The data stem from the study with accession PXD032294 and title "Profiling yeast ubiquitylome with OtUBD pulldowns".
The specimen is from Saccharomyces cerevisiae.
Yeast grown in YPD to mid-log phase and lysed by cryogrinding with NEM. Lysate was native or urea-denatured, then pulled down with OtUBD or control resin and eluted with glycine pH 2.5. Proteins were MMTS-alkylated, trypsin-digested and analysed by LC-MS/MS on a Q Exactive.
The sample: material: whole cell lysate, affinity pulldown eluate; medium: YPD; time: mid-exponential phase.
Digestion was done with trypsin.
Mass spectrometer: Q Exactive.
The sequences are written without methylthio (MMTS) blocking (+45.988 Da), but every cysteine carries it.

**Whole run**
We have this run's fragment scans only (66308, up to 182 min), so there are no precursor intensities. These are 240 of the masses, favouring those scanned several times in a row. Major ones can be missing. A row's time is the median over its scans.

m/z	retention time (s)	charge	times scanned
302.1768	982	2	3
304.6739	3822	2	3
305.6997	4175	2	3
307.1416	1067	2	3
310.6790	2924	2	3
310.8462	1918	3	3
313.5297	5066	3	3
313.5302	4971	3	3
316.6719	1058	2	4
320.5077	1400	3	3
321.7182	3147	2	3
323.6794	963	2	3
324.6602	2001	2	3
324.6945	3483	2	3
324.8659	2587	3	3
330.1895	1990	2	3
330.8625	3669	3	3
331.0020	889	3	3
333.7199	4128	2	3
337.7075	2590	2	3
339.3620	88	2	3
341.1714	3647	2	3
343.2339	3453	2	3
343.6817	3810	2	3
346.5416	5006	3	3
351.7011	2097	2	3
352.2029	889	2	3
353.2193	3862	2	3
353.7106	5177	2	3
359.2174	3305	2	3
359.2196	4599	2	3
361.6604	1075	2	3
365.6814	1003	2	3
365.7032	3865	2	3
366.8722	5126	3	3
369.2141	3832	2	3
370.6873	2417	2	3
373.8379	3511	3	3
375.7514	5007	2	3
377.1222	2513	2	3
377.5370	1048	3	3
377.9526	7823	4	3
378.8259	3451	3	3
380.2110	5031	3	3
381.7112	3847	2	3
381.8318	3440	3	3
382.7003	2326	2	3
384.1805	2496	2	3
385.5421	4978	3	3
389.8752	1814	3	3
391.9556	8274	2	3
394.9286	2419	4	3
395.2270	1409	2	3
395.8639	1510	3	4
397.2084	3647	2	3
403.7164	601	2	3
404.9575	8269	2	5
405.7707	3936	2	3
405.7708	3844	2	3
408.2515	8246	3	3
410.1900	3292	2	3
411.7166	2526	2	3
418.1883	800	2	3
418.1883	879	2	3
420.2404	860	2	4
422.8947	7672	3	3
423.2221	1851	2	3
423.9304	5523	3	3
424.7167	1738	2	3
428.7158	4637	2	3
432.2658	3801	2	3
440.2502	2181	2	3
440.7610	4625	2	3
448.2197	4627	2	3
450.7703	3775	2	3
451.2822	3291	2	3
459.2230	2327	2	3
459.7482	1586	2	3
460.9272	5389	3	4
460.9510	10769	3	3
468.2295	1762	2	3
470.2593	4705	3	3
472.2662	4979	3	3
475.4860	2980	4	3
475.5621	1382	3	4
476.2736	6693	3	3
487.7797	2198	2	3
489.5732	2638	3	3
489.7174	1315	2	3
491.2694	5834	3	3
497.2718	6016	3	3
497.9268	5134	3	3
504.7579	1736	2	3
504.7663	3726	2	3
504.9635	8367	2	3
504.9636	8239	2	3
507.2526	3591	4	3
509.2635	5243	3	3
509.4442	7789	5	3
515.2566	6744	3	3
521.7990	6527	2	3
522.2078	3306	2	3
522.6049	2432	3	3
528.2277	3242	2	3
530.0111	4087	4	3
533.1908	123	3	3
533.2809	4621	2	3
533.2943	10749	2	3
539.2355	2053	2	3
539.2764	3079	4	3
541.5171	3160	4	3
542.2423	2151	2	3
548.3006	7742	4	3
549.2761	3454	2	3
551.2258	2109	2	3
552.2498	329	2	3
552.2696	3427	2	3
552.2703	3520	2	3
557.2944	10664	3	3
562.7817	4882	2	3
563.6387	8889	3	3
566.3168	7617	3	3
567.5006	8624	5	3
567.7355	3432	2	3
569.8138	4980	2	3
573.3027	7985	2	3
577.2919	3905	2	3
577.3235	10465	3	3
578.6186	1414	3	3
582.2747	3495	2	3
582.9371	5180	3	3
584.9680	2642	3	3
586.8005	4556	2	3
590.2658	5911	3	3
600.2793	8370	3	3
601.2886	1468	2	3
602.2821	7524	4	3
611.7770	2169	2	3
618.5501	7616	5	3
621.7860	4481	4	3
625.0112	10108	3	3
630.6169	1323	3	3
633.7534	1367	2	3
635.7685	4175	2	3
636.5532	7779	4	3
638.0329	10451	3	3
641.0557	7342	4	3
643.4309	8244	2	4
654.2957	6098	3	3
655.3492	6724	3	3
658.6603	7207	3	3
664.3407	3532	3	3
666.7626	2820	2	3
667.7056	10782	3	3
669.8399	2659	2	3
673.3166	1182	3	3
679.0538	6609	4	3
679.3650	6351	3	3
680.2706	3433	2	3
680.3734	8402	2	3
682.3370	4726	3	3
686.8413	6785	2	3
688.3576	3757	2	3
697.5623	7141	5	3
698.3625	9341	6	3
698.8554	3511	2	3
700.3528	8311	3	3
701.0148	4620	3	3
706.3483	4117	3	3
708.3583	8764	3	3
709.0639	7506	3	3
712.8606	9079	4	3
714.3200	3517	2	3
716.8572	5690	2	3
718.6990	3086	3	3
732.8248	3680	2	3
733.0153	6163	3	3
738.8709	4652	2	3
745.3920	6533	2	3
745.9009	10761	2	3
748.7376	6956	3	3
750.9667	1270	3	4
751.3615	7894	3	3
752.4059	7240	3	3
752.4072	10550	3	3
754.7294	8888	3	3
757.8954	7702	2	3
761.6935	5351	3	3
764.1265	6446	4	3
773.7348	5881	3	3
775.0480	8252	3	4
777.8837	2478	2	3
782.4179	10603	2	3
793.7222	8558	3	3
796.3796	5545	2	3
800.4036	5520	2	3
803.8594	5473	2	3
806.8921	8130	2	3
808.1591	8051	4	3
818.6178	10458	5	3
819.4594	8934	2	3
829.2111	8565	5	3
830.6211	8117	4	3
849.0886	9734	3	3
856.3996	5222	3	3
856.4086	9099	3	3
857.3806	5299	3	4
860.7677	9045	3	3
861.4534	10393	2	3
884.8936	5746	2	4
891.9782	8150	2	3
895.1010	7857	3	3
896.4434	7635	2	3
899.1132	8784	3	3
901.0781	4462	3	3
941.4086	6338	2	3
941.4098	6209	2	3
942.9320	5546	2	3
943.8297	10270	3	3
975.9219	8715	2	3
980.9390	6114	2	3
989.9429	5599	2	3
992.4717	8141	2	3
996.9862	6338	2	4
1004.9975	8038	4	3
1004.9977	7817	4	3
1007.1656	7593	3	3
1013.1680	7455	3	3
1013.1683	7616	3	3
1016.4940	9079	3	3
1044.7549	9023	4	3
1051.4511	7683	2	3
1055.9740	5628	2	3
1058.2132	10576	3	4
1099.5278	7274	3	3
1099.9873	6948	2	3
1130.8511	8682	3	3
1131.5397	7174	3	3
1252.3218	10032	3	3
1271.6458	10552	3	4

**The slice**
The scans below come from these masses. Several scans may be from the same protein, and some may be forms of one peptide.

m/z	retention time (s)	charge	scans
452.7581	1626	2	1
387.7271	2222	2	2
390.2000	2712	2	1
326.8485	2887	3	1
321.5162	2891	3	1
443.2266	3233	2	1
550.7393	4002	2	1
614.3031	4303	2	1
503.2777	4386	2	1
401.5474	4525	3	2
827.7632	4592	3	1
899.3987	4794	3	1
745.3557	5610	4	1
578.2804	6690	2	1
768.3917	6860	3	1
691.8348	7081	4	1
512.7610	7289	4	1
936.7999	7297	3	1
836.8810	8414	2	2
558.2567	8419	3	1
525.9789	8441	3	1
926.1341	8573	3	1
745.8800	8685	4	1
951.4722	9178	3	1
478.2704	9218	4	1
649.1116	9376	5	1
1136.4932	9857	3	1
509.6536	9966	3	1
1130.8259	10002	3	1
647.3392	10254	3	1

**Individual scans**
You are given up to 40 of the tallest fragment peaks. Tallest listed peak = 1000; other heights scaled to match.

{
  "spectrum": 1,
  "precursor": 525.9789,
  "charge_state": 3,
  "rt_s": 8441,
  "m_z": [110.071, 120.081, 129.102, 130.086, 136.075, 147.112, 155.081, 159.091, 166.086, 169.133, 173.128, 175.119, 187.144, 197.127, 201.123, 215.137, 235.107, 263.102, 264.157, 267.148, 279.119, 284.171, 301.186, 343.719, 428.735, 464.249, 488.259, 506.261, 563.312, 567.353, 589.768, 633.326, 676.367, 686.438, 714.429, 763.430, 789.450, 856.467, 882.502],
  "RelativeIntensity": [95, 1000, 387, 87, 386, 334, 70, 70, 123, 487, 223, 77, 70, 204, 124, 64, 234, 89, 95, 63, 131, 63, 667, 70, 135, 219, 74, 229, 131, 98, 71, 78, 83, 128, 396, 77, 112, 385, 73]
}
Likeliest peptide: SLRPLFVSIVYPGK (0.99)
From: Glycerol-3-phosphate O-acyltransferase 2 (GPT2, P36148)
Annotated peaks: 120.081 is immonium F, 129.102 is y(1)-H2O, 130.086 is y(1)-NH3, 136.075 is immonium Y, 147.112 is y(1), 155.081 is internal PG, 173.128 is a(2), 201.123 is b(2), 301.186 is y(3), 464.249 is y(4), 563.312 is y(5), 567.353 is b(5), 714.429 is b(6), 763.430 is y(7)

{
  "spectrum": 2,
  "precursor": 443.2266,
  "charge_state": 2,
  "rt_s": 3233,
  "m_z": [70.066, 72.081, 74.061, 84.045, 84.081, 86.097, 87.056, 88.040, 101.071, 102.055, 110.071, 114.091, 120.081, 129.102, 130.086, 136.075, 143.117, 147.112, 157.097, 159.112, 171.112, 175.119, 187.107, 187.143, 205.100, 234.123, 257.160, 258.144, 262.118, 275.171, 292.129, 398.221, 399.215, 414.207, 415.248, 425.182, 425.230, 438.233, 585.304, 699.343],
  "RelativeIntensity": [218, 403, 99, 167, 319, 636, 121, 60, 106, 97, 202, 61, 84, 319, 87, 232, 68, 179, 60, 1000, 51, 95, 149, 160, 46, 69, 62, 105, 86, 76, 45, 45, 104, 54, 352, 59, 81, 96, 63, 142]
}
Likeliest peptide: SVNFYQK (0.99)
From: RNA polymerase-associated protein CTR9 (CTR9, P89105)
Annotated peaks: 72.081 is immonium V, 84.045 is immonium Q-NH3, 84.081 is immonium K-NH3, 87.056 is immonium N, 101.071 is immonium Q, 120.081 is immonium F, 129.102 is y(1)-H2O, 130.086 is y(1)-NH3, 136.075 is immonium Y, 147.112 is y(1), 159.112 is a(2), 187.107 is b(2), 234.123 is internal NF-CO, 257.160 is y(2)-H2O, 258.144 is y(2)-NH3, 262.118 is internal NF, 275.171 is y(2), 292.129 is internal YQ, 425.182 is internal NFY, 438.233 is y(3), 585.304 is y(4), 699.343 is y(5)

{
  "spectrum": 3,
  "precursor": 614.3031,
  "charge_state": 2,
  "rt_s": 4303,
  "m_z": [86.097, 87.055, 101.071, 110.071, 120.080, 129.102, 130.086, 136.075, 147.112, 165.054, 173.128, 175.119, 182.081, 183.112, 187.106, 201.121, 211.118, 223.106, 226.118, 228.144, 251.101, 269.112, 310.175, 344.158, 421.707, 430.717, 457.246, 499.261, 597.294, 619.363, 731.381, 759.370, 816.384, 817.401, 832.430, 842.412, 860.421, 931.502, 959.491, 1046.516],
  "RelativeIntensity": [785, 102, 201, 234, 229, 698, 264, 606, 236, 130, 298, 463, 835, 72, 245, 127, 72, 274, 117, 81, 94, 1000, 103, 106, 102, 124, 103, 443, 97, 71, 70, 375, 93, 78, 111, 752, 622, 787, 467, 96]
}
Likeliest peptide: ARPSSPYTVSY (0.99)
From: Pleiotropic ABC efflux transporter of multiple drugs (PDR5, P33302)
Annotated peaks: 136.075 is immonium Y, 173.128 is internal TV-CO, 182.081 is y(1), 183.112 is internal TV-H2O, 187.106 is internal VS, 201.121 is internal TV, 211.118 is b(2)-NH3, 228.144 is b(2), 251.101 is y(2)-H2O, 269.112 is y(2), 421.707 is b(8)-H2O²⁺, 430.717 is b(8)²⁺, 499.261 is b(5), 731.381 is a(7), 759.370 is b(7), 816.384 is y(7), 832.430 is a(8), 842.412 is b(8)-H2O, 860.421 is b(8), 959.491 is b(9), 1046.516 is b(10)

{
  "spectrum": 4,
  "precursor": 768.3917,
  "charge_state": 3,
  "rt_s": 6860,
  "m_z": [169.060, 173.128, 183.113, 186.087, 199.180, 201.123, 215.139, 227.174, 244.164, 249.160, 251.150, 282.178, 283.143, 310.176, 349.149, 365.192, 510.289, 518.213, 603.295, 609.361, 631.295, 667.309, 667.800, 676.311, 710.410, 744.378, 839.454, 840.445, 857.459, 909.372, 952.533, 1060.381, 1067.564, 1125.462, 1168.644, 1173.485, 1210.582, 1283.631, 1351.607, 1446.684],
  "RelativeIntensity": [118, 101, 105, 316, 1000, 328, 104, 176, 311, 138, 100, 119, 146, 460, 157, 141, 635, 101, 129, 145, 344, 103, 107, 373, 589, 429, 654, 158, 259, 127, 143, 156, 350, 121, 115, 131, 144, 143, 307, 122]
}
Likeliest peptide: ILNEHHLYDTDLETVSLYK (0.99)
From: Histone-lysine N-methyltransferase SET5 (SET5, P38890)
Annotated peaks: 173.128 is internal TV-CO, 183.113 is internal TV-H2O, 199.180 is a(2), 201.123 is internal TV, 227.174 is b(2), 251.150 is internal HL, 310.176 is y(2), 510.289 is y(4), 518.213 is internal NEHH, 609.361 is y(5), 667.309 is b(11)-H2O²⁺, 667.800 is b(11)-NH3²⁺, 676.311 is b(11)²⁺, 710.410 is y(6), 744.378 is b(6), 839.454 is y(7), 840.445 is b(7)-NH3, 857.459 is b(7), 952.533 is y(8), 1067.564 is y(9), 1283.631 is y(11), 1351.607 is b(11), 1446.684 is y(12)

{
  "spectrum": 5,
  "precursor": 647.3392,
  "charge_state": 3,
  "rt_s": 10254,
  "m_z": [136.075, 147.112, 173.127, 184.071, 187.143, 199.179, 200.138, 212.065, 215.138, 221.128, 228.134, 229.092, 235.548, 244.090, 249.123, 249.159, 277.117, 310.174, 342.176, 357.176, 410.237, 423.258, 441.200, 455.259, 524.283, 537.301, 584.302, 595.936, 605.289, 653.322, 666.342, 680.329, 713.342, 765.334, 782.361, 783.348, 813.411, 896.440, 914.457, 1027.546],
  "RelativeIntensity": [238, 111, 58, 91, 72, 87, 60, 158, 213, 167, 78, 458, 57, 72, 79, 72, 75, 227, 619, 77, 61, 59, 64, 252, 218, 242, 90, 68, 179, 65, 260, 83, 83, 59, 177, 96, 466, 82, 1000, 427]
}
Likeliest peptide: NNLLEESIITFENLYK (0.99)
From: RNA polymerase-associated protein CTR9 (CTR9, P89105)
Annotated peaks: 136.075 is immonium Y, 147.112 is y(1), 187.143 is internal IT-CO, 200.138 is internal NL-CO, 212.065 is b(2)-NH3, 215.138 is internal IT, 221.128 is internal TF-CO, 228.134 is internal NL, 229.092 is b(2), 244.090 is internal EN, 249.123 is internal TF, 277.117 is internal FE, 310.174 is y(2), 342.176 is b(3), 357.176 is internal ENL, 423.258 is y(3), 455.259 is b(4), 537.301 is y(4), 584.302 is b(5), 666.342 is y(5), 713.342 is b(6), 782.361 is b(7)-H2O, 783.348 is b(7)-NH3, 813.411 is y(6), 896.440 is b(8)-NH3, 914.457 is y(7), 1027.546 is y(8)

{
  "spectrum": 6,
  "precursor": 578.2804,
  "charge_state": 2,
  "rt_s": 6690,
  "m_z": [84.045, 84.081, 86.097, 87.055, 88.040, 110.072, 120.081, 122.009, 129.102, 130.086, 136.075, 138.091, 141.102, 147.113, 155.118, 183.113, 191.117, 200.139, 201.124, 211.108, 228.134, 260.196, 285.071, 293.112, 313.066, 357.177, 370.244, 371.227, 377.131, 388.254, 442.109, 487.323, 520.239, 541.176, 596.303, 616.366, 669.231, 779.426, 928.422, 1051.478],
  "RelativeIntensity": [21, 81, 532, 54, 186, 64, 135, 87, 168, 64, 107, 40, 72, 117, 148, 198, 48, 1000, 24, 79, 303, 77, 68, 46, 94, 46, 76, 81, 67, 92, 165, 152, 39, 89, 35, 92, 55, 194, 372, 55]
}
Likeliest peptide: NLCYEVQIK (0.99)
From: Pleiotropic ABC efflux transporter of multiple drugs (PDR5, P33302)
Annotated peaks: 84.045 is immonium E-H2O, 84.081 is immonium K-NH3, 86.097 is immonium L/I, 87.055 is a(1), 129.102 is y(1)-H2O, 130.086 is y(1)-NH3, 136.075 is immonium Y, 147.113 is y(1), 200.139 is a(2), 211.108 is b(2)-NH3, 228.134 is b(2), 260.196 is y(2), 285.071 is internal CY-CO, 293.112 is internal YE, 313.066 is internal CY, 357.177 is internal EVQ, 370.244 is y(3)-H2O, 371.227 is y(3)-NH3, 377.131 is b(3), 388.254 is y(3), 442.109 is internal CYE, 487.323 is y(4), 520.239 is internal YEVQ, 541.176 is internal CYEV, 616.366 is y(5), 669.231 is b(5), 779.426 is y(6), 928.422 is y(7)

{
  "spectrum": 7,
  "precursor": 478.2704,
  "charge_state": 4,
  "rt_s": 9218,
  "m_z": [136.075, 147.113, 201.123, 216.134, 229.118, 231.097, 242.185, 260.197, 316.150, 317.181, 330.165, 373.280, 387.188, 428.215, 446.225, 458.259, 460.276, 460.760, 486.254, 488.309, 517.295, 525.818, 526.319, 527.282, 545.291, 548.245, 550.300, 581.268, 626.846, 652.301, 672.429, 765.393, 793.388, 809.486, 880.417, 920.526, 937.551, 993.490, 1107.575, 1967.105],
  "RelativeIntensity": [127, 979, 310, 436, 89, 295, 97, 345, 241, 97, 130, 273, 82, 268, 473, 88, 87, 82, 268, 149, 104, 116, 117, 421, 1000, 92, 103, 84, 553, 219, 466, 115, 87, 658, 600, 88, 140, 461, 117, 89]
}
Likeliest peptide: SKTEVLSDLQHAIDILK (0.99)
From: E3 ubiquitin-protein ligase BRE1 (BRE1, Q07457)
Annotated peaks: 147.113 is y(1), 201.123 is internal LS, 216.134 is b(2), 229.118 is internal EV, 231.097 is internal TE, 242.185 is y(2)-H2O, 260.197 is y(2), 316.150 is internal LSD, 317.181 is b(3), 330.165 is internal TEV, 373.280 is y(3), 428.215 is b(4)-H2O, 446.225 is b(4), 458.259 is internal KTEV, 460.276 is y(8)-H2O²⁺, 460.760 is y(8)-NH3²⁺, 488.309 is y(4), 517.295 is a(5), 525.818 is y(9)²⁺, 526.319 is y(9)²⁺ M+1, 527.282 is b(5)-H2O, 545.291 is b(5), 626.846 is y(11)²⁺, 672.429 is y(6), 809.486 is y(7), 920.526 is y(8)-NH3, 937.551 is y(8)

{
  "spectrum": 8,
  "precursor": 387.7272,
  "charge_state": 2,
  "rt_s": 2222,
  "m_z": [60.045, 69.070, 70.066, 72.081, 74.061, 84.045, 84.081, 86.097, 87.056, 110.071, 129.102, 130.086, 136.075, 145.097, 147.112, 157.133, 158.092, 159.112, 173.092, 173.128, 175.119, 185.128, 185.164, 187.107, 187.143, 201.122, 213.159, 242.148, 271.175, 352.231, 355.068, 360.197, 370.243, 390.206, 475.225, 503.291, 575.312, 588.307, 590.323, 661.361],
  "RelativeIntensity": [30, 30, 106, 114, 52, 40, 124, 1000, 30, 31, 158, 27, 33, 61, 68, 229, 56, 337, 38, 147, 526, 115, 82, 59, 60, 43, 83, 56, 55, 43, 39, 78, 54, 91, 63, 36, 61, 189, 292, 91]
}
Likeliest peptide: LASISQR (0.95)
From: Histone-lysine N-methyltransferase SET5 (SET5, P38890)
Annotated peaks: 60.045 is immonium S, 84.045 is immonium Q-NH3, 86.097 is immonium L/I, 157.133 is a(2), 158.092 is y(1)-NH3, 173.128 is internal SI-CO, 175.119 is y(1), 185.128 is b(2), 201.122 is internal SI, 390.206 is y(3), 503.291 is y(4), 590.323 is y(5), 661.361 is y(6)

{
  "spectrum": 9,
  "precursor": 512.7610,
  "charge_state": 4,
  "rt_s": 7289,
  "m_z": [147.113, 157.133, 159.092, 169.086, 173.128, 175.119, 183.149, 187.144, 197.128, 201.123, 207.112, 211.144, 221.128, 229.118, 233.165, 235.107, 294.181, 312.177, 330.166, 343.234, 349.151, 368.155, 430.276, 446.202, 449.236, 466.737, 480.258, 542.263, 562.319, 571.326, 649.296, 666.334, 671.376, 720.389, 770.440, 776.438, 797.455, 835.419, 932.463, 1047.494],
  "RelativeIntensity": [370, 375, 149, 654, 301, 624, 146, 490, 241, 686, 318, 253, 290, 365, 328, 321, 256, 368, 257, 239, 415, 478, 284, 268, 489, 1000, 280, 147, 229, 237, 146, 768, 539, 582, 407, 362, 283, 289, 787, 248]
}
Likeliest peptide: YANPLLDTLDPN(deam)GTIHHR (0.98)
From: Probable phosphatase PSR2 (PSR2, Q07949)
Annotated peaks: 175.119 is y(1), 207.112 is a(2), 235.107 is b(2), 312.177 is y(2), 330.166 is internal LDT, 349.151 is b(3), 446.202 is b(4), 449.236 is y(3), 466.737 is y(8)²⁺, 542.263 is b(5)-NH3, 562.319 is y(4), 720.389 is y(6), 835.419 is y(7), 932.463 is y(8), 1047.494 is y(9)

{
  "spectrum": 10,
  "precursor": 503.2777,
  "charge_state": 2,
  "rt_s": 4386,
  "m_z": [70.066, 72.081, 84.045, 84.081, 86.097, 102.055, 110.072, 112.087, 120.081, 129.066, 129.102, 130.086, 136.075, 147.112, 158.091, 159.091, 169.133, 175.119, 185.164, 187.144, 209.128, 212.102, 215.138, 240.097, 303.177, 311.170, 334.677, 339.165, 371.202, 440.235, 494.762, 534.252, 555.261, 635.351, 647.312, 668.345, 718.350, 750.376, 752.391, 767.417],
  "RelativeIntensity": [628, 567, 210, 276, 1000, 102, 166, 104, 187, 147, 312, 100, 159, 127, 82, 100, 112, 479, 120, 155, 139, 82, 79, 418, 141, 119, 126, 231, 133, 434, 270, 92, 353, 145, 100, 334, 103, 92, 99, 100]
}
Likeliest peptide: RVDFEALR (0.99)
From: E3 ubiquitin-protein ligase BRE1 (BRE1, Q07457)
Annotated peaks: 72.081 is immonium V, 84.045 is immonium E-H2O, 86.097 is immonium L/I, 102.055 is immonium E, 112.087 is immonium R-NH3, 120.081 is immonium F, 158.091 is y(1)-NH3, 175.119 is y(1), 371.202 is b(3), 494.762 is precursor-NH3²⁺, 635.351 is y(5), 647.312 is b(5), 718.350 is b(6), 750.376 is y(6)

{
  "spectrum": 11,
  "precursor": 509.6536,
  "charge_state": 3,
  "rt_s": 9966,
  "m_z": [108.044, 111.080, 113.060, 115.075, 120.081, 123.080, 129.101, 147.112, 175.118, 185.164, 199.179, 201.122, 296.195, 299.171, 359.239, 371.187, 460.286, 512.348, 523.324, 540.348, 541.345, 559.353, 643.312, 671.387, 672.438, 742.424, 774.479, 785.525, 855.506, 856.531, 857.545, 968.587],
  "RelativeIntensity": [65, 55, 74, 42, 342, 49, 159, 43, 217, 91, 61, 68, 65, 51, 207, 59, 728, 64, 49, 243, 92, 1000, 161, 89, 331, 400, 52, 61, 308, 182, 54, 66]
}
Likeliest peptide: KLANIMALIVTLAR (0.99)
From: E3 ubiquitin-protein ligase BRE1 (BRE1, Q07457)
Annotated peaks: 175.118 is y(1), 201.122 is internal VT, 296.195 is b(3)-NH3, 299.171 is internal LAN, 359.239 is y(3), 460.286 is y(4), 523.324 is b(5)-NH3, 540.348 is b(5), 541.345 is y(5)-H2O, 559.353 is y(5), 671.387 is b(6), 672.438 is y(6), 742.424 is b(7), 785.525 is y(7), 855.506 is b(8), 968.587 is b(9)

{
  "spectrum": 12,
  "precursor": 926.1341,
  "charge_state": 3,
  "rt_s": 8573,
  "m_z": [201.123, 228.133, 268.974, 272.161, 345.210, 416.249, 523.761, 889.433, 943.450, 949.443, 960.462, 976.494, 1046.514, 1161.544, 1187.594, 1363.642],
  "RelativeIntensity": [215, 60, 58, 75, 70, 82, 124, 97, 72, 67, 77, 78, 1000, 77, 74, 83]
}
Likeliest peptide: SLATSGDSLGAVQLLTTDPPYSADAPTK (0.90)
From: Actin-related protein 2/3 complex subunit 5 (ARC15, P40518)
Annotated peaks: 201.123 is b(2), 228.133 is internal VQ, 272.161 is b(3), 345.210 is y(3), 416.249 is y(4), 523.761 is y(10)²⁺, 889.433 is b(10), 960.462 is b(11), 1046.514 is y(10), 1161.544 is y(11), 1187.594 is b(13), 1363.642 is y(13)

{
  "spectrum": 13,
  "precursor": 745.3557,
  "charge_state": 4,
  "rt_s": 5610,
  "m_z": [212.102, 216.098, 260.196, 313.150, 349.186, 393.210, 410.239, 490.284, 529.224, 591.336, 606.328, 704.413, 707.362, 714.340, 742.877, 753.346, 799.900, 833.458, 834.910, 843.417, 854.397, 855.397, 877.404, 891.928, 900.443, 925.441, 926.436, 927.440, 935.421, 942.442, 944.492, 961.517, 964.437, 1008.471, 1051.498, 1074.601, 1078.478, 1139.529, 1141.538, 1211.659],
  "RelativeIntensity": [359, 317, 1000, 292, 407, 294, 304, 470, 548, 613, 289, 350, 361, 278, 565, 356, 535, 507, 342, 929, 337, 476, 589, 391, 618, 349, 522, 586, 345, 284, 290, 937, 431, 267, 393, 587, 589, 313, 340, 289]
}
Likeliest peptide: YGKPNTTDSNTNSNASDHIQELTTELK (0.99)
From: E3 ubiquitin-protein ligase BRE1 (BRE1, Q07457)
Annotated peaks: 212.102 is internal PN, 216.098 is internal NT, 260.196 is y(2), 313.150 is internal PNT, 349.186 is b(3), 490.284 is y(4), 529.224 is internal PNTTD, 591.336 is y(5), 606.328 is y(10)²⁺, 704.413 is y(6), 707.362 is y(12)²⁺, 742.877 is y(13)²⁺, 799.900 is y(14)²⁺, 833.458 is y(7), 834.910 is y(15)-NH3²⁺, 843.417 is y(15)²⁺, 877.404 is b(8), 891.928 is y(16)-NH3²⁺, 900.443 is y(16)²⁺, 942.442 is y(17)-NH3²⁺, 944.492 is y(8)-NH3, 961.517 is y(8), 964.437 is b(9), 1051.498 is y(19)²⁺, 1074.601 is y(9), 1078.478 is b(10), 1211.659 is y(10)

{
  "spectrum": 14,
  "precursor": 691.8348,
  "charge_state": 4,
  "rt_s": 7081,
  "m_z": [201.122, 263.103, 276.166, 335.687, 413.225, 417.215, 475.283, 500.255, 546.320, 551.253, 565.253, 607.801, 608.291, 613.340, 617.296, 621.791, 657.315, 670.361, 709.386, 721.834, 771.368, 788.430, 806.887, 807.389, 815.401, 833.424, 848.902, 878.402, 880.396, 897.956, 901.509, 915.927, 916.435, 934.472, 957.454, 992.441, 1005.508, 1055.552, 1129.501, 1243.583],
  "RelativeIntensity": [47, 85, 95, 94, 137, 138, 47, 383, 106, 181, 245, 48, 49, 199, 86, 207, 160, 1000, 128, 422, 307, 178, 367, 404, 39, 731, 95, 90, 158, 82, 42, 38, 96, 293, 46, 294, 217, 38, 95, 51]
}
Likeliest peptide: GVDRESYANHLAEVAM(ox)ATYGLSHTR (0.99)
From: Pleiotropic ABC efflux transporter of multiple drugs (PDR5, P33302)
Annotated peaks: 201.122 is internal LS, 276.166 is y(2), 335.687 is y(6)²⁺, 413.225 is y(3), 417.215 is y(7)²⁺, 500.255 is y(4), 565.253 is b(10)²⁺, 613.340 is y(5), 621.791 is b(11)²⁺, 657.315 is b(12)²⁺, 670.361 is y(6), 721.834 is b(13)²⁺, 771.368 is b(14)²⁺, 806.887 is b(15)²⁺, 807.389 is b(15)²⁺ M+1, 833.424 is y(7), 878.402 is b(8), 880.396 is b(16)²⁺, 915.927 is b(17)²⁺, 934.472 is y(8), 992.441 is b(9), 1005.508 is y(9), 1129.501 is b(10)

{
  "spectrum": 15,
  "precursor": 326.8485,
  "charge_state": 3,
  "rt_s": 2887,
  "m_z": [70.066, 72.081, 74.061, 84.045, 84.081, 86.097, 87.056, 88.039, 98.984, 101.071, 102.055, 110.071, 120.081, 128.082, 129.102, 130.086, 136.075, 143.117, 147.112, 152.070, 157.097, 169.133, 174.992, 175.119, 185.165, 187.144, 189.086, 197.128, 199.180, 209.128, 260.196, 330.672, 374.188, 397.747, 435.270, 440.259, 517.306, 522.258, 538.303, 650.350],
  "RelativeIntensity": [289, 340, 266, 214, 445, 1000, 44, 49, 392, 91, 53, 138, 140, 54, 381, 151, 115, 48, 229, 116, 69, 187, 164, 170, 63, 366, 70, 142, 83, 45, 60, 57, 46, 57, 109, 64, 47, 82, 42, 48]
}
Likeliest peptide: TLNKDM(ox)LK (0.99)
From: Pleiotropic ABC efflux transporter of multiple drugs (PDR5, P33302)
Annotated peaks: 74.061 is y(1)²⁺, 84.081 is immonium K-NH3, 86.097 is immonium L/I, 87.056 is immonium N, 88.039 is immonium D, 129.102 is y(1)-H2O, 130.086 is y(1)-NH3, 147.112 is y(1), 187.144 is a(2), 197.128 is b(2)-H2O, 260.196 is y(2), 374.188 is y(6)-NH3²⁺, 522.258 is y(4), 650.350 is y(5)

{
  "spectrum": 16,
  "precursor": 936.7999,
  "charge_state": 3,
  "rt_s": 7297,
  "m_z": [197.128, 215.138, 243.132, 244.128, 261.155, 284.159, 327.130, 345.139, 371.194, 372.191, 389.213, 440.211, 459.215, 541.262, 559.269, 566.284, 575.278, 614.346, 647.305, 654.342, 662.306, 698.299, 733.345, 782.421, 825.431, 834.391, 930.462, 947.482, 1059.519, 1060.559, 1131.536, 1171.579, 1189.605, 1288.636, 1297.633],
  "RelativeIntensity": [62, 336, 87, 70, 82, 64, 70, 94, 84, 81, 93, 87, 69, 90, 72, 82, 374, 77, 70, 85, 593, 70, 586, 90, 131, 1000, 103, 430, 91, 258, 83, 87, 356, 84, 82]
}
Likeliest peptide: no confident match

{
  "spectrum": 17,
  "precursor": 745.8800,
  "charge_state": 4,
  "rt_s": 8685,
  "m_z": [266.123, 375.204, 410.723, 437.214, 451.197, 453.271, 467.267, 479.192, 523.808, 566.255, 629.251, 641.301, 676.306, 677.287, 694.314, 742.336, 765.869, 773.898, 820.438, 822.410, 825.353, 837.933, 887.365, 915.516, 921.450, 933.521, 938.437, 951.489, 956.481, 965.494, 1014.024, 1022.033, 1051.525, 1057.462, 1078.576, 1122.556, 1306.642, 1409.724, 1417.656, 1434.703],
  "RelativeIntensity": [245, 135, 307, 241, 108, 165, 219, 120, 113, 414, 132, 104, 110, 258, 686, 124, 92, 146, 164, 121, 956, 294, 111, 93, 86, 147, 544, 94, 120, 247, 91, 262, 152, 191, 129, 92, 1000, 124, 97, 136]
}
Likeliest peptide: KLANHGQAILCTIHQPSAILMQEFDR (0.99)
From: Pleiotropic ABC efflux transporter of multiple drugs (PDR5, P33302)
Annotated peaks: 266.123 is internal HQ, 375.204 is b(7)²⁺, 410.723 is b(8)²⁺, 437.214 is y(3), 467.267 is b(9)²⁺, 523.808 is b(10)²⁺, 566.255 is y(4), 676.306 is y(5)-H2O, 677.287 is y(5)-NH3, 694.314 is y(5), 773.898 is b(14)²⁺, 820.438 is b(8), 825.353 is y(6), 837.933 is b(15)²⁺, 915.516 is b(9)-H2O, 921.450 is b(17)-NH3²⁺, 933.521 is b(9), 938.437 is y(7), 956.481 is b(18)-H2O²⁺, 965.494 is b(18)²⁺, 1022.033 is b(19)²⁺, 1051.525 is y(8), 1078.576 is b(20)²⁺, 1122.556 is y(9), 1306.642 is y(11), 1409.724 is b(13), 1417.656 is y(12)-NH3, 1434.703 is y(12)

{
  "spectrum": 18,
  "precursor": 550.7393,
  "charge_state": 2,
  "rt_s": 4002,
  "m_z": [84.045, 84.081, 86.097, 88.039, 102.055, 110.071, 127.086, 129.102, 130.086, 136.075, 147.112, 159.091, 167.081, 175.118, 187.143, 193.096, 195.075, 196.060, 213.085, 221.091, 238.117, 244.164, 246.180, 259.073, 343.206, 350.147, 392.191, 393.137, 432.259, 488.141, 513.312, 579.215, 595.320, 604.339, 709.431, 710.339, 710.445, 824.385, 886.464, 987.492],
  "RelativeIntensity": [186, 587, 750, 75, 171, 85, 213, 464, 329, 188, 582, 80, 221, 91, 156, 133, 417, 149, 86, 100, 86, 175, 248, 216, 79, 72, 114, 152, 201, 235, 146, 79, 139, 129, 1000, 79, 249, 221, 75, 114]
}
Likeliest peptide: EM(ox)NDYWVK (0.99)
From: Pleiotropic ABC efflux transporter of multiple drugs (PDR5, P33302)
Annotated peaks: 84.045 is immonium E-H2O, 84.081 is immonium K-NH3, 88.039 is immonium D, 102.055 is a(1), 129.102 is y(1)-H2O, 130.086 is y(1)-NH3, 136.075 is immonium Y, 147.112 is y(1), 159.091 is immonium W, 213.085 is b(2)-CH4SO, 246.180 is y(2), 259.073 is b(2)-H2O, 393.137 is internal NDY, 432.259 is y(3), 488.141 is b(4)-H2O, 579.215 is internal NDYW, 595.320 is y(4), 710.339 is y(5), 824.385 is y(6)

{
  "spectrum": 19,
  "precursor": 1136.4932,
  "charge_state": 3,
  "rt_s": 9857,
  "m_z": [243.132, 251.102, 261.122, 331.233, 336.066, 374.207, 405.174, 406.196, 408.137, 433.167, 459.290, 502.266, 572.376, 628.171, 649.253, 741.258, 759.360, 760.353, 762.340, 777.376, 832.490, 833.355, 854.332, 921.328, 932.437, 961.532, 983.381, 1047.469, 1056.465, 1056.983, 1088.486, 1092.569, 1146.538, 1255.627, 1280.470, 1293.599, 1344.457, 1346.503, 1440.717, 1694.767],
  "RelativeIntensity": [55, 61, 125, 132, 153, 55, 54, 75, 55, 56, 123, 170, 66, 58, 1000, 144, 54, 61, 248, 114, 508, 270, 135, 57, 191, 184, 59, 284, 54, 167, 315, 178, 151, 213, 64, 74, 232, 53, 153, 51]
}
Likeliest peptide: CADYELLEFTPPSGM(ox)TCGQYMEPYLQLAK at M+1 (0.98)
From: Pleiotropic ABC efflux transporter of multiple drugs (PDR5, P33302)
Annotated peaks: 331.233 is y(3), 336.066 is b(3), 374.207 is internal PYL, 406.196 is internal YEL, 408.137 is internal DYE, 459.290 is y(4), 502.266 is internal PYLQ, 572.376 is y(5), 628.171 is b(5), 741.258 is b(6), 832.490 is y(7), 854.332 is b(7), 961.532 is y(8), 983.381 is b(8), 1088.486 is y(19)²⁺, 1092.569 is y(9), 1255.627 is y(10), 1440.717 is y(12)

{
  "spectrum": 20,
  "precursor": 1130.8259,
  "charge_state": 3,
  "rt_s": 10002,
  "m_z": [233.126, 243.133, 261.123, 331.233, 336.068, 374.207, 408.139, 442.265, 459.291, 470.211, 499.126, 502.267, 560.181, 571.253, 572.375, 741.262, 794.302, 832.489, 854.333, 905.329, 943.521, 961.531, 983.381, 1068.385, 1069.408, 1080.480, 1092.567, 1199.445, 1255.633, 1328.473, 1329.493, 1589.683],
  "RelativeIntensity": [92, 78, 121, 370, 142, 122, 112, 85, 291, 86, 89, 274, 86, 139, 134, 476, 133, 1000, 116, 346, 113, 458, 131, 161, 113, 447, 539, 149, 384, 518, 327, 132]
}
Likeliest peptide: CADYELLEFTPPSGMTCGQYMEPYLQLAK (0.90)
From: Pleiotropic ABC efflux transporter of multiple drugs (PDR5, P33302)
Annotated peaks: 233.126 is internal PY-CO, 243.133 is internal EL, 261.123 is internal PY, 331.233 is y(3), 336.068 is b(3), 374.207 is internal PYL, 408.139 is internal DYE, 442.265 is y(4)-NH3, 459.291 is y(4), 499.126 is b(4), 502.267 is internal PYLQ, 571.253 is internal PPSGMT, 572.375 is y(5), 741.262 is b(6), 832.489 is y(7), 854.333 is b(7), 943.521 is y(8)-H2O, 961.531 is y(8), 983.381 is b(8), 1080.480 is y(19)²⁺, 1092.567 is y(9), 1255.633 is y(10)

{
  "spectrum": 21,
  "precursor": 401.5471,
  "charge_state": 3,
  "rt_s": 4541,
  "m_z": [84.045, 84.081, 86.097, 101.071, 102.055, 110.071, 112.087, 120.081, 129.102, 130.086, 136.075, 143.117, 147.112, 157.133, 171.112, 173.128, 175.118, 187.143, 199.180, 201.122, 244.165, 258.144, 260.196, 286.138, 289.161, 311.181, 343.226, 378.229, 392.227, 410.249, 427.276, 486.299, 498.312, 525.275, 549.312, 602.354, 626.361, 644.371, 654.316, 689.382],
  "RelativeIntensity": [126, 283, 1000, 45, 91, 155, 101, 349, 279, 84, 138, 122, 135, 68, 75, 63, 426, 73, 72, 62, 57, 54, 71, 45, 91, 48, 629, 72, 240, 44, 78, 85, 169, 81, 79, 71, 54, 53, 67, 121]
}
Likeliest peptide: RPGVDEFLNR (0.99)
From: Probable phosphatase PSR2 (PSR2, Q07949)
Annotated peaks: 84.045 is immonium E-H2O, 86.097 is immonium L/I, 102.055 is immonium E, 112.087 is immonium R-NH3, 120.081 is immonium F, 175.118 is y(1), 289.161 is y(2), 311.181 is b(3), 410.249 is b(4), 525.275 is b(5), 549.312 is y(4), 654.316 is b(6)

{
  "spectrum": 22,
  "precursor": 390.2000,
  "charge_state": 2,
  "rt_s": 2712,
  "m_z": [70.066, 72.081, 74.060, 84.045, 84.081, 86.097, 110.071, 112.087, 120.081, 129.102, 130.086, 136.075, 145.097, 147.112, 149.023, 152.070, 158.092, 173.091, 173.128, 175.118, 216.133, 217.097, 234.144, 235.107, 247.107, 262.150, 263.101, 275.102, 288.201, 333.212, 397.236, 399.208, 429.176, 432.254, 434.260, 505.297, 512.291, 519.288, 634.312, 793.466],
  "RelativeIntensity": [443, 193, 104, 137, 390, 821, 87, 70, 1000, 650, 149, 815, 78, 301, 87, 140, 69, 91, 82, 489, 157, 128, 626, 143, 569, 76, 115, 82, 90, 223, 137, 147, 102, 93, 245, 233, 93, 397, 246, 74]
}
Likeliest peptide: (pyro)-QYATVSK (0.99)
From: Large ribosomal subunit protein eL34A (RPL34A, P87262) (or a close relative)
Annotated peaks: 72.081 is immonium V, 74.060 is immonium T, 84.045 is a(1), 84.081 is immonium K-NH3, 129.102 is y(1)-H2O, 130.086 is y(1)-NH3, 136.075 is immonium Y, 147.112 is y(1), 216.133 is y(2)-H2O, 234.144 is y(2), 247.107 is a(2), 275.102 is b(2), 333.212 is y(3), 429.176 is b(4)-H2O, 434.260 is y(4), 505.297 is y(5)

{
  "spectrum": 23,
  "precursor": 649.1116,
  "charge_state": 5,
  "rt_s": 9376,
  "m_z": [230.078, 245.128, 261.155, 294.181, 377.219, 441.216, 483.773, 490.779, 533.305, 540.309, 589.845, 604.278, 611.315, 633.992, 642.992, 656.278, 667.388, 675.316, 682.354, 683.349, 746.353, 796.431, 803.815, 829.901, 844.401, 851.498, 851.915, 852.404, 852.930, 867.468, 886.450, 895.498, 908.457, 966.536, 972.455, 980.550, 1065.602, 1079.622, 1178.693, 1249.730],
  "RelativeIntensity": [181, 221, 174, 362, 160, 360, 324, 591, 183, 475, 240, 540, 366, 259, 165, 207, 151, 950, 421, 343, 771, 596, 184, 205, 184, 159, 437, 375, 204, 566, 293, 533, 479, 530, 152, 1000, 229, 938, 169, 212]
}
Likeliest peptide: unassigned

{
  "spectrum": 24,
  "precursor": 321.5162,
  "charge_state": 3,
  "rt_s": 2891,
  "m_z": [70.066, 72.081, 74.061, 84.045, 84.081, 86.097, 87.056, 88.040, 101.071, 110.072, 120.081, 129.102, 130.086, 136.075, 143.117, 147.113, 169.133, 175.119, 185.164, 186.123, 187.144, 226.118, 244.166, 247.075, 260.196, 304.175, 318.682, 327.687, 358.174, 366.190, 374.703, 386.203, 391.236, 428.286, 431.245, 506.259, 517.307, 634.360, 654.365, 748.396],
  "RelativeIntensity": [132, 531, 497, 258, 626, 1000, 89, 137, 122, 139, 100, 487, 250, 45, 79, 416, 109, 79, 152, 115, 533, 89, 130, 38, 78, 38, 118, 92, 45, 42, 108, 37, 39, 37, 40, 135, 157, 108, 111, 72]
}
Against scan 15, this peptide measures about 16.00 Da lighter. Recurring here: that scan's y(1), y(1)²⁺ and y(2). Moved by the same mass: that scan's y(4) to 506.259, y(5) to 634.360.
Likeliest peptide: TLNKDMLK (0.99)
From: Pleiotropic ABC efflux transporter of multiple drugs (PDR5, P33302)
Annotated peaks: 74.061 is y(1)²⁺, 84.081 is immonium K-NH3, 86.097 is immonium L/I, 87.056 is immonium N, 88.040 is immonium D, 129.102 is y(1)-H2O, 130.086 is y(1)-NH3, 147.113 is y(1), 187.144 is a(2), 247.075 is internal DM, 260.196 is y(2), 366.190 is y(6)-NH3²⁺, 374.703 is y(6)²⁺, 391.236 is y(3), 431.245 is y(7)²⁺, 506.259 is y(4), 634.360 is y(5), 748.396 is y(6)

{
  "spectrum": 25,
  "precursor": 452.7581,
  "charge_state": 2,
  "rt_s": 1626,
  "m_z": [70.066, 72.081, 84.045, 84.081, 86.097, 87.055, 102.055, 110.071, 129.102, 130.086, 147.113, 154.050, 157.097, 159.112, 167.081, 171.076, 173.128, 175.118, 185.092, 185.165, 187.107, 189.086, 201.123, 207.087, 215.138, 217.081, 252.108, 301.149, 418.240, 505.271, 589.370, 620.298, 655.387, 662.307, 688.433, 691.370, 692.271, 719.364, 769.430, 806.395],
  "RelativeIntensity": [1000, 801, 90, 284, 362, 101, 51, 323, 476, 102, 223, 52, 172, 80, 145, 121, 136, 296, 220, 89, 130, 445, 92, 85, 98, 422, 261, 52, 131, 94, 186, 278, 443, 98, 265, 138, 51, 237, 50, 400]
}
Likeliest peptide: SEVSNLKK (0.90)
From: E3 ubiquitin-protein ligase BRE1 (BRE1, Q07457)
Annotated peaks: 72.081 is immonium V, 84.045 is immonium E-H2O, 84.081 is immonium K-NH3, 86.097 is immonium L/I, 87.055 is immonium N, 102.055 is immonium E, 129.102 is y(1)-H2O, 130.086 is y(1)-NH3, 147.113 is y(1), 189.086 is a(2), 217.081 is b(2), 301.149 is internal VSN, 589.370 is y(5), 688.433 is y(6)

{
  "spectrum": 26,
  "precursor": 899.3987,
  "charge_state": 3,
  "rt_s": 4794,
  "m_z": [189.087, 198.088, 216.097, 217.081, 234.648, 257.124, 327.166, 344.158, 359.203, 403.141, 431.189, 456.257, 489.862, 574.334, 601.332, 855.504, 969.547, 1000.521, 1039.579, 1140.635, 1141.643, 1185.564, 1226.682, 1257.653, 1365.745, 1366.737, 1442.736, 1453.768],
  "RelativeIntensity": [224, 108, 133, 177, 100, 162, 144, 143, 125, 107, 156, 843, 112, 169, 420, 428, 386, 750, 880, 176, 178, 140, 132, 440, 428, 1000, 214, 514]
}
Likeliest peptide: SEGETSEDEDEFDEKNPAIVQTAR (0.90)
From: Glycerol-3-phosphate O-acyltransferase 2 (GPT2, P36148)
Annotated peaks: 189.087 is a(2), 217.081 is b(2), 403.141 is b(4), 574.334 is y(5), 855.504 is y(8), 969.547 is y(9), 1226.682 is y(11)

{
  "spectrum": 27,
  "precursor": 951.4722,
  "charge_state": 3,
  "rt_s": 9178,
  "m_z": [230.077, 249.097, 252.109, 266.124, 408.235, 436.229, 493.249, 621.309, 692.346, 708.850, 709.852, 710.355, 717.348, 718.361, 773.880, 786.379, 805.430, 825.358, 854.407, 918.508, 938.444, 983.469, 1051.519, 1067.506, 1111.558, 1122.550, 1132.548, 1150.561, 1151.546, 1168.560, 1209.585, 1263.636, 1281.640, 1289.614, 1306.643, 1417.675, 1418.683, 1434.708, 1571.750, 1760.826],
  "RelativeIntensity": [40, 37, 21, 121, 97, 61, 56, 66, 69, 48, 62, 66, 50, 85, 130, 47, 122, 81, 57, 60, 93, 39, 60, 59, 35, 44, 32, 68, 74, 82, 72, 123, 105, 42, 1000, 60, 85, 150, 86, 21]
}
Against scan 17, this peptide measures about 128.10 Da lighter. Recurring here: that scan's y(6), y(7), y(8), y(9), y(11) and y(12). Shifted by that mass, divided by the ion's charge: that scan's b(8) to 692.346 (b(7) here), b(9) to 805.430 (b(8) here), b(13) to 1281.640 (b(12) here), b(14)²⁺ to 709.852 (b(13)²⁺ here), b(15)²⁺ to 773.880 (b(14)²⁺ here).
Likeliest peptide: LANHGQAILCTIHQPSAILMQEFDR (0.99)
From: Pleiotropic ABC efflux transporter of multiple drugs (PDR5, P33302)
Annotated peaks: 252.109 is internal NH, 266.124 is internal HQ, 408.235 is a(4), 436.229 is b(4), 493.249 is b(5), 621.309 is b(6), 692.346 is b(7), 708.850 is y(12)-H2O²⁺, 709.852 is b(13)²⁺, 710.355 is b(13)²⁺ M+1, 773.880 is b(14)²⁺, 786.379 is y(13)²⁺, 805.430 is b(8), 825.358 is y(6), 918.508 is b(9), 938.444 is y(7), 1051.519 is y(8), 1067.506 is b(10), 1122.550 is y(9), 1150.561 is b(11)-H2O, 1151.546 is b(11)-NH3, 1168.560 is b(11), 1209.585 is y(10), 1263.636 is b(12)-H2O, 1281.640 is b(12), 1289.614 is y(11)-NH3, 1306.643 is y(11), 1417.675 is y(12)-NH3, 1418.683 is b(13), 1434.708 is y(12), 1571.750 is y(13)

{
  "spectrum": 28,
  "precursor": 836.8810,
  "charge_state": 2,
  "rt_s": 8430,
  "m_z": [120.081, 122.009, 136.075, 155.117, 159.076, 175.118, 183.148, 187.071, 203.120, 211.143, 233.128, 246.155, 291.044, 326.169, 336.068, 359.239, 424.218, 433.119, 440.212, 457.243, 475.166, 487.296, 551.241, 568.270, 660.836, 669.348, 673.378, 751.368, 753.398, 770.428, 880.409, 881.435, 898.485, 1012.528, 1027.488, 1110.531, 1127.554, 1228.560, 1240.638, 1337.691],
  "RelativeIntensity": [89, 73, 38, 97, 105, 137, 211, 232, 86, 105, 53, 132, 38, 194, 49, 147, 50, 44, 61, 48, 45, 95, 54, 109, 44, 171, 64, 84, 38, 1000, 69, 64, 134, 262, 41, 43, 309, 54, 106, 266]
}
Likeliest peptide: DACPLDNQPWQLAR (0.99)
From: RING-box protein HRT1 (HRT1, Q08273)
Annotated peaks: 159.076 is a(2), 175.118 is y(1), 183.148 is internal PL-CO, 187.071 is b(2), 211.143 is internal PL, 246.155 is y(2), 326.169 is internal PLD, 336.068 is b(3), 359.239 is y(3), 433.119 is b(4), 440.212 is internal PLDN, 475.166 is internal CPLD, 487.296 is y(4), 568.270 is internal PLDNQ, 660.836 is y(11)-NH3²⁺, 669.348 is y(11)²⁺, 673.378 is y(5), 753.398 is y(6)-NH3, 770.428 is y(6), 898.485 is y(7), 1012.528 is y(8), 1110.531 is y(9)-NH3, 1127.554 is y(9), 1240.638 is y(10), 1337.691 is y(11)

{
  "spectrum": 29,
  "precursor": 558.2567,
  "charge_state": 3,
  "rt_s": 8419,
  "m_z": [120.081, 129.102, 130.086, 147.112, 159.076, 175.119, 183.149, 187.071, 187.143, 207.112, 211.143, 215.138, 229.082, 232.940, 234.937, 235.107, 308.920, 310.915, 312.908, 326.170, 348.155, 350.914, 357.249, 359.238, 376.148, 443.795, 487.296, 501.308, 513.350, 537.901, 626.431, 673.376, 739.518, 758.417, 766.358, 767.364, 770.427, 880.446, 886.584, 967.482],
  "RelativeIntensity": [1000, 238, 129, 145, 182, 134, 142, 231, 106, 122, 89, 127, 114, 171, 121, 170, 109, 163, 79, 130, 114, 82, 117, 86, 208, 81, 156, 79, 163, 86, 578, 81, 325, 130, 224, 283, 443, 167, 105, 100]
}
The same neutral mass as scan 28, in a different charge state and at about the same time. The peaks in common include that scan's b(2), y(1), y(3), y(4), y(5) and y(6).
Likeliest peptide: DACPLDNQPWQLAR (0.90)
From: RING-box protein HRT1 (HRT1, Q08273)
Annotated peaks: 159.076 is a(2), 175.119 is y(1), 187.071 is b(2), 359.238 is y(3), 487.296 is y(4), 673.376 is y(5), 770.427 is y(6)

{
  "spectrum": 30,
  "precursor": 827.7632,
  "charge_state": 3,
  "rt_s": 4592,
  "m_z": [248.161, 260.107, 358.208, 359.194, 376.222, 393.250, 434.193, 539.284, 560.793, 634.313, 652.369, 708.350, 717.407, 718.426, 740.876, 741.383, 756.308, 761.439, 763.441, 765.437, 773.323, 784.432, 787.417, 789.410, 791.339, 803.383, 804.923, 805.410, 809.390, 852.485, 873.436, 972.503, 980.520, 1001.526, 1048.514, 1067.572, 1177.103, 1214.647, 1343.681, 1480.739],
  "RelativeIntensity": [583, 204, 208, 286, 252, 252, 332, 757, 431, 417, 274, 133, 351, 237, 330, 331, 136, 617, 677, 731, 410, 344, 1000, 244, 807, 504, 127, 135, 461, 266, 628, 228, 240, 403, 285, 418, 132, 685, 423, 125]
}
Likeliest peptide: KGSITAAEDKHEFSQSIIYQTK (0.90)
From: Pleiotropic ABC efflux transporter of multiple drugs (PDR5, P33302)
Annotated peaks: 248.161 is y(2), 358.208 is y(3)-H2O, 359.194 is y(3)-NH3, 376.222 is y(3), 539.284 is y(4), 560.793 is b(11)-H2O²⁺, 634.313 is b(12)²⁺, 652.369 is y(5), 740.876 is y(12)²⁺, 741.383 is b(8)-NH3, 765.437 is y(6), 804.923 is y(13)²⁺, 852.485 is y(7), 873.436 is b(9), 1001.526 is b(10), 1048.514 is y(18)²⁺, 1067.572 is y(9), 1177.103 is y(21)²⁺, 1214.647 is y(10), 1343.681 is y(11), 1480.739 is y(12)

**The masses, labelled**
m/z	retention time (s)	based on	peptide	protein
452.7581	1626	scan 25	SEVSNLKK	BRE1
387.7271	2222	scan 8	LASISQR	SET5
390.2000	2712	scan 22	(pyro)-QYATVSK	RPL34A (or a close relative)
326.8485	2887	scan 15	TLNKDM(ox)LK	PDR5
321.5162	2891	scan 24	TLNKDMLK	PDR5
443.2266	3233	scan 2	SVNFYQK	CTR9
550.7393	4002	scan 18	EM(ox)NDYWVK	PDR5
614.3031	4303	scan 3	ARPSSPYTVSY	PDR5
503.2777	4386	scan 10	RVDFEALR	BRE1
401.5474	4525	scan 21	RPGVDEFLNR	PSR2
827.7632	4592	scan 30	KGSITAAEDKHEFSQSIIYQTK	PDR5
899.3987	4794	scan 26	SEGETSEDEDEFDEKNPAIVQTAR	GPT2
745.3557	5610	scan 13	YGKPNTTDSNTNSNASDHIQELTTELK	BRE1
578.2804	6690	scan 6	NLCYEVQIK	PDR5
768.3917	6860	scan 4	ILNEHHLYDTDLETVSLYK	SET5
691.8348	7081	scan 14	GVDRESYANHLAEVAM(ox)ATYGLSHTR	PDR5
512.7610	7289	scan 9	YANPLLDTLDPN(deam)GTIHHR	PSR2
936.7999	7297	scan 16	not assigned	-
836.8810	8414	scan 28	DACPLDNQPWQLAR	HRT1
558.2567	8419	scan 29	DACPLDNQPWQLAR	HRT1
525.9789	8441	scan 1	SLRPLFVSIVYPGK	GPT2
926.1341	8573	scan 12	SLATSGDSLGAVQLLTTDPPYSADAPTK	ARC15
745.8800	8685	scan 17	KLANHGQAILCTIHQPSAILMQEFDR	PDR5
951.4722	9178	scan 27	LANHGQAILCTIHQPSAILMQEFDR	PDR5
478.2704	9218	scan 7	SKTEVLSDLQHAIDILK	BRE1
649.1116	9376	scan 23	not assigned	-
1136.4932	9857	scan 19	CADYELLEFTPPSGM(ox)TCGQYMEPYLQLAK at M+1	PDR5
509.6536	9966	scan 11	KLANIMALIVTLAR	BRE1
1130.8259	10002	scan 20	CADYELLEFTPPSGMTCGQYMEPYLQLAK	PDR5
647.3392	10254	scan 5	NNLLEESIITFENLYK	CTR9

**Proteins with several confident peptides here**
- Scans 1 and 26: 2 peptides of Glycerol-3-phosphate O-acyltransferase 2 (GPT2, P36148). These scans cover residues 570-583 and 688-711 of its 743 residues.
- Scans 2 and 5: 2 peptides of RNA polymerase-associated protein CTR9 (CTR9, P89105). These scans cover residues 385-400 and 787-793 of its 1077 residues.
- Scans 3, 6, 14, 15, 17, 18, 19, 20, 24, 27 and 30: 9 peptides of Pleiotropic ABC efflux transporter of multiple drugs (PDR5, P33302). These scans cover residues 273-297, 428-435, 446-453, 491-501, 873-881, 1055-1080, 1168-1189 and 1411-1439 of its 1511 residues.
- Scans 4 and 8: 2 peptides of Histone-lysine N-methyltransferase SET5 (SET5, P38890). These scans cover residues 81-99 and 266-272 of its 526 residues.
- Scans 7, 10, 11, 13 and 25: 5 peptides of E3 ubiquitin-protein ligase BRE1 (BRE1, Q07457). These scans cover residues 42-49, 65-78, 118-144, 293-300 and 403-419 of its 700 residues.
- Scans 9 and 21: 2 peptides of Probable phosphatase PSR2 (PSR2, Q07949). These scans cover residues 269-278 and 295-312 of its 397 residues.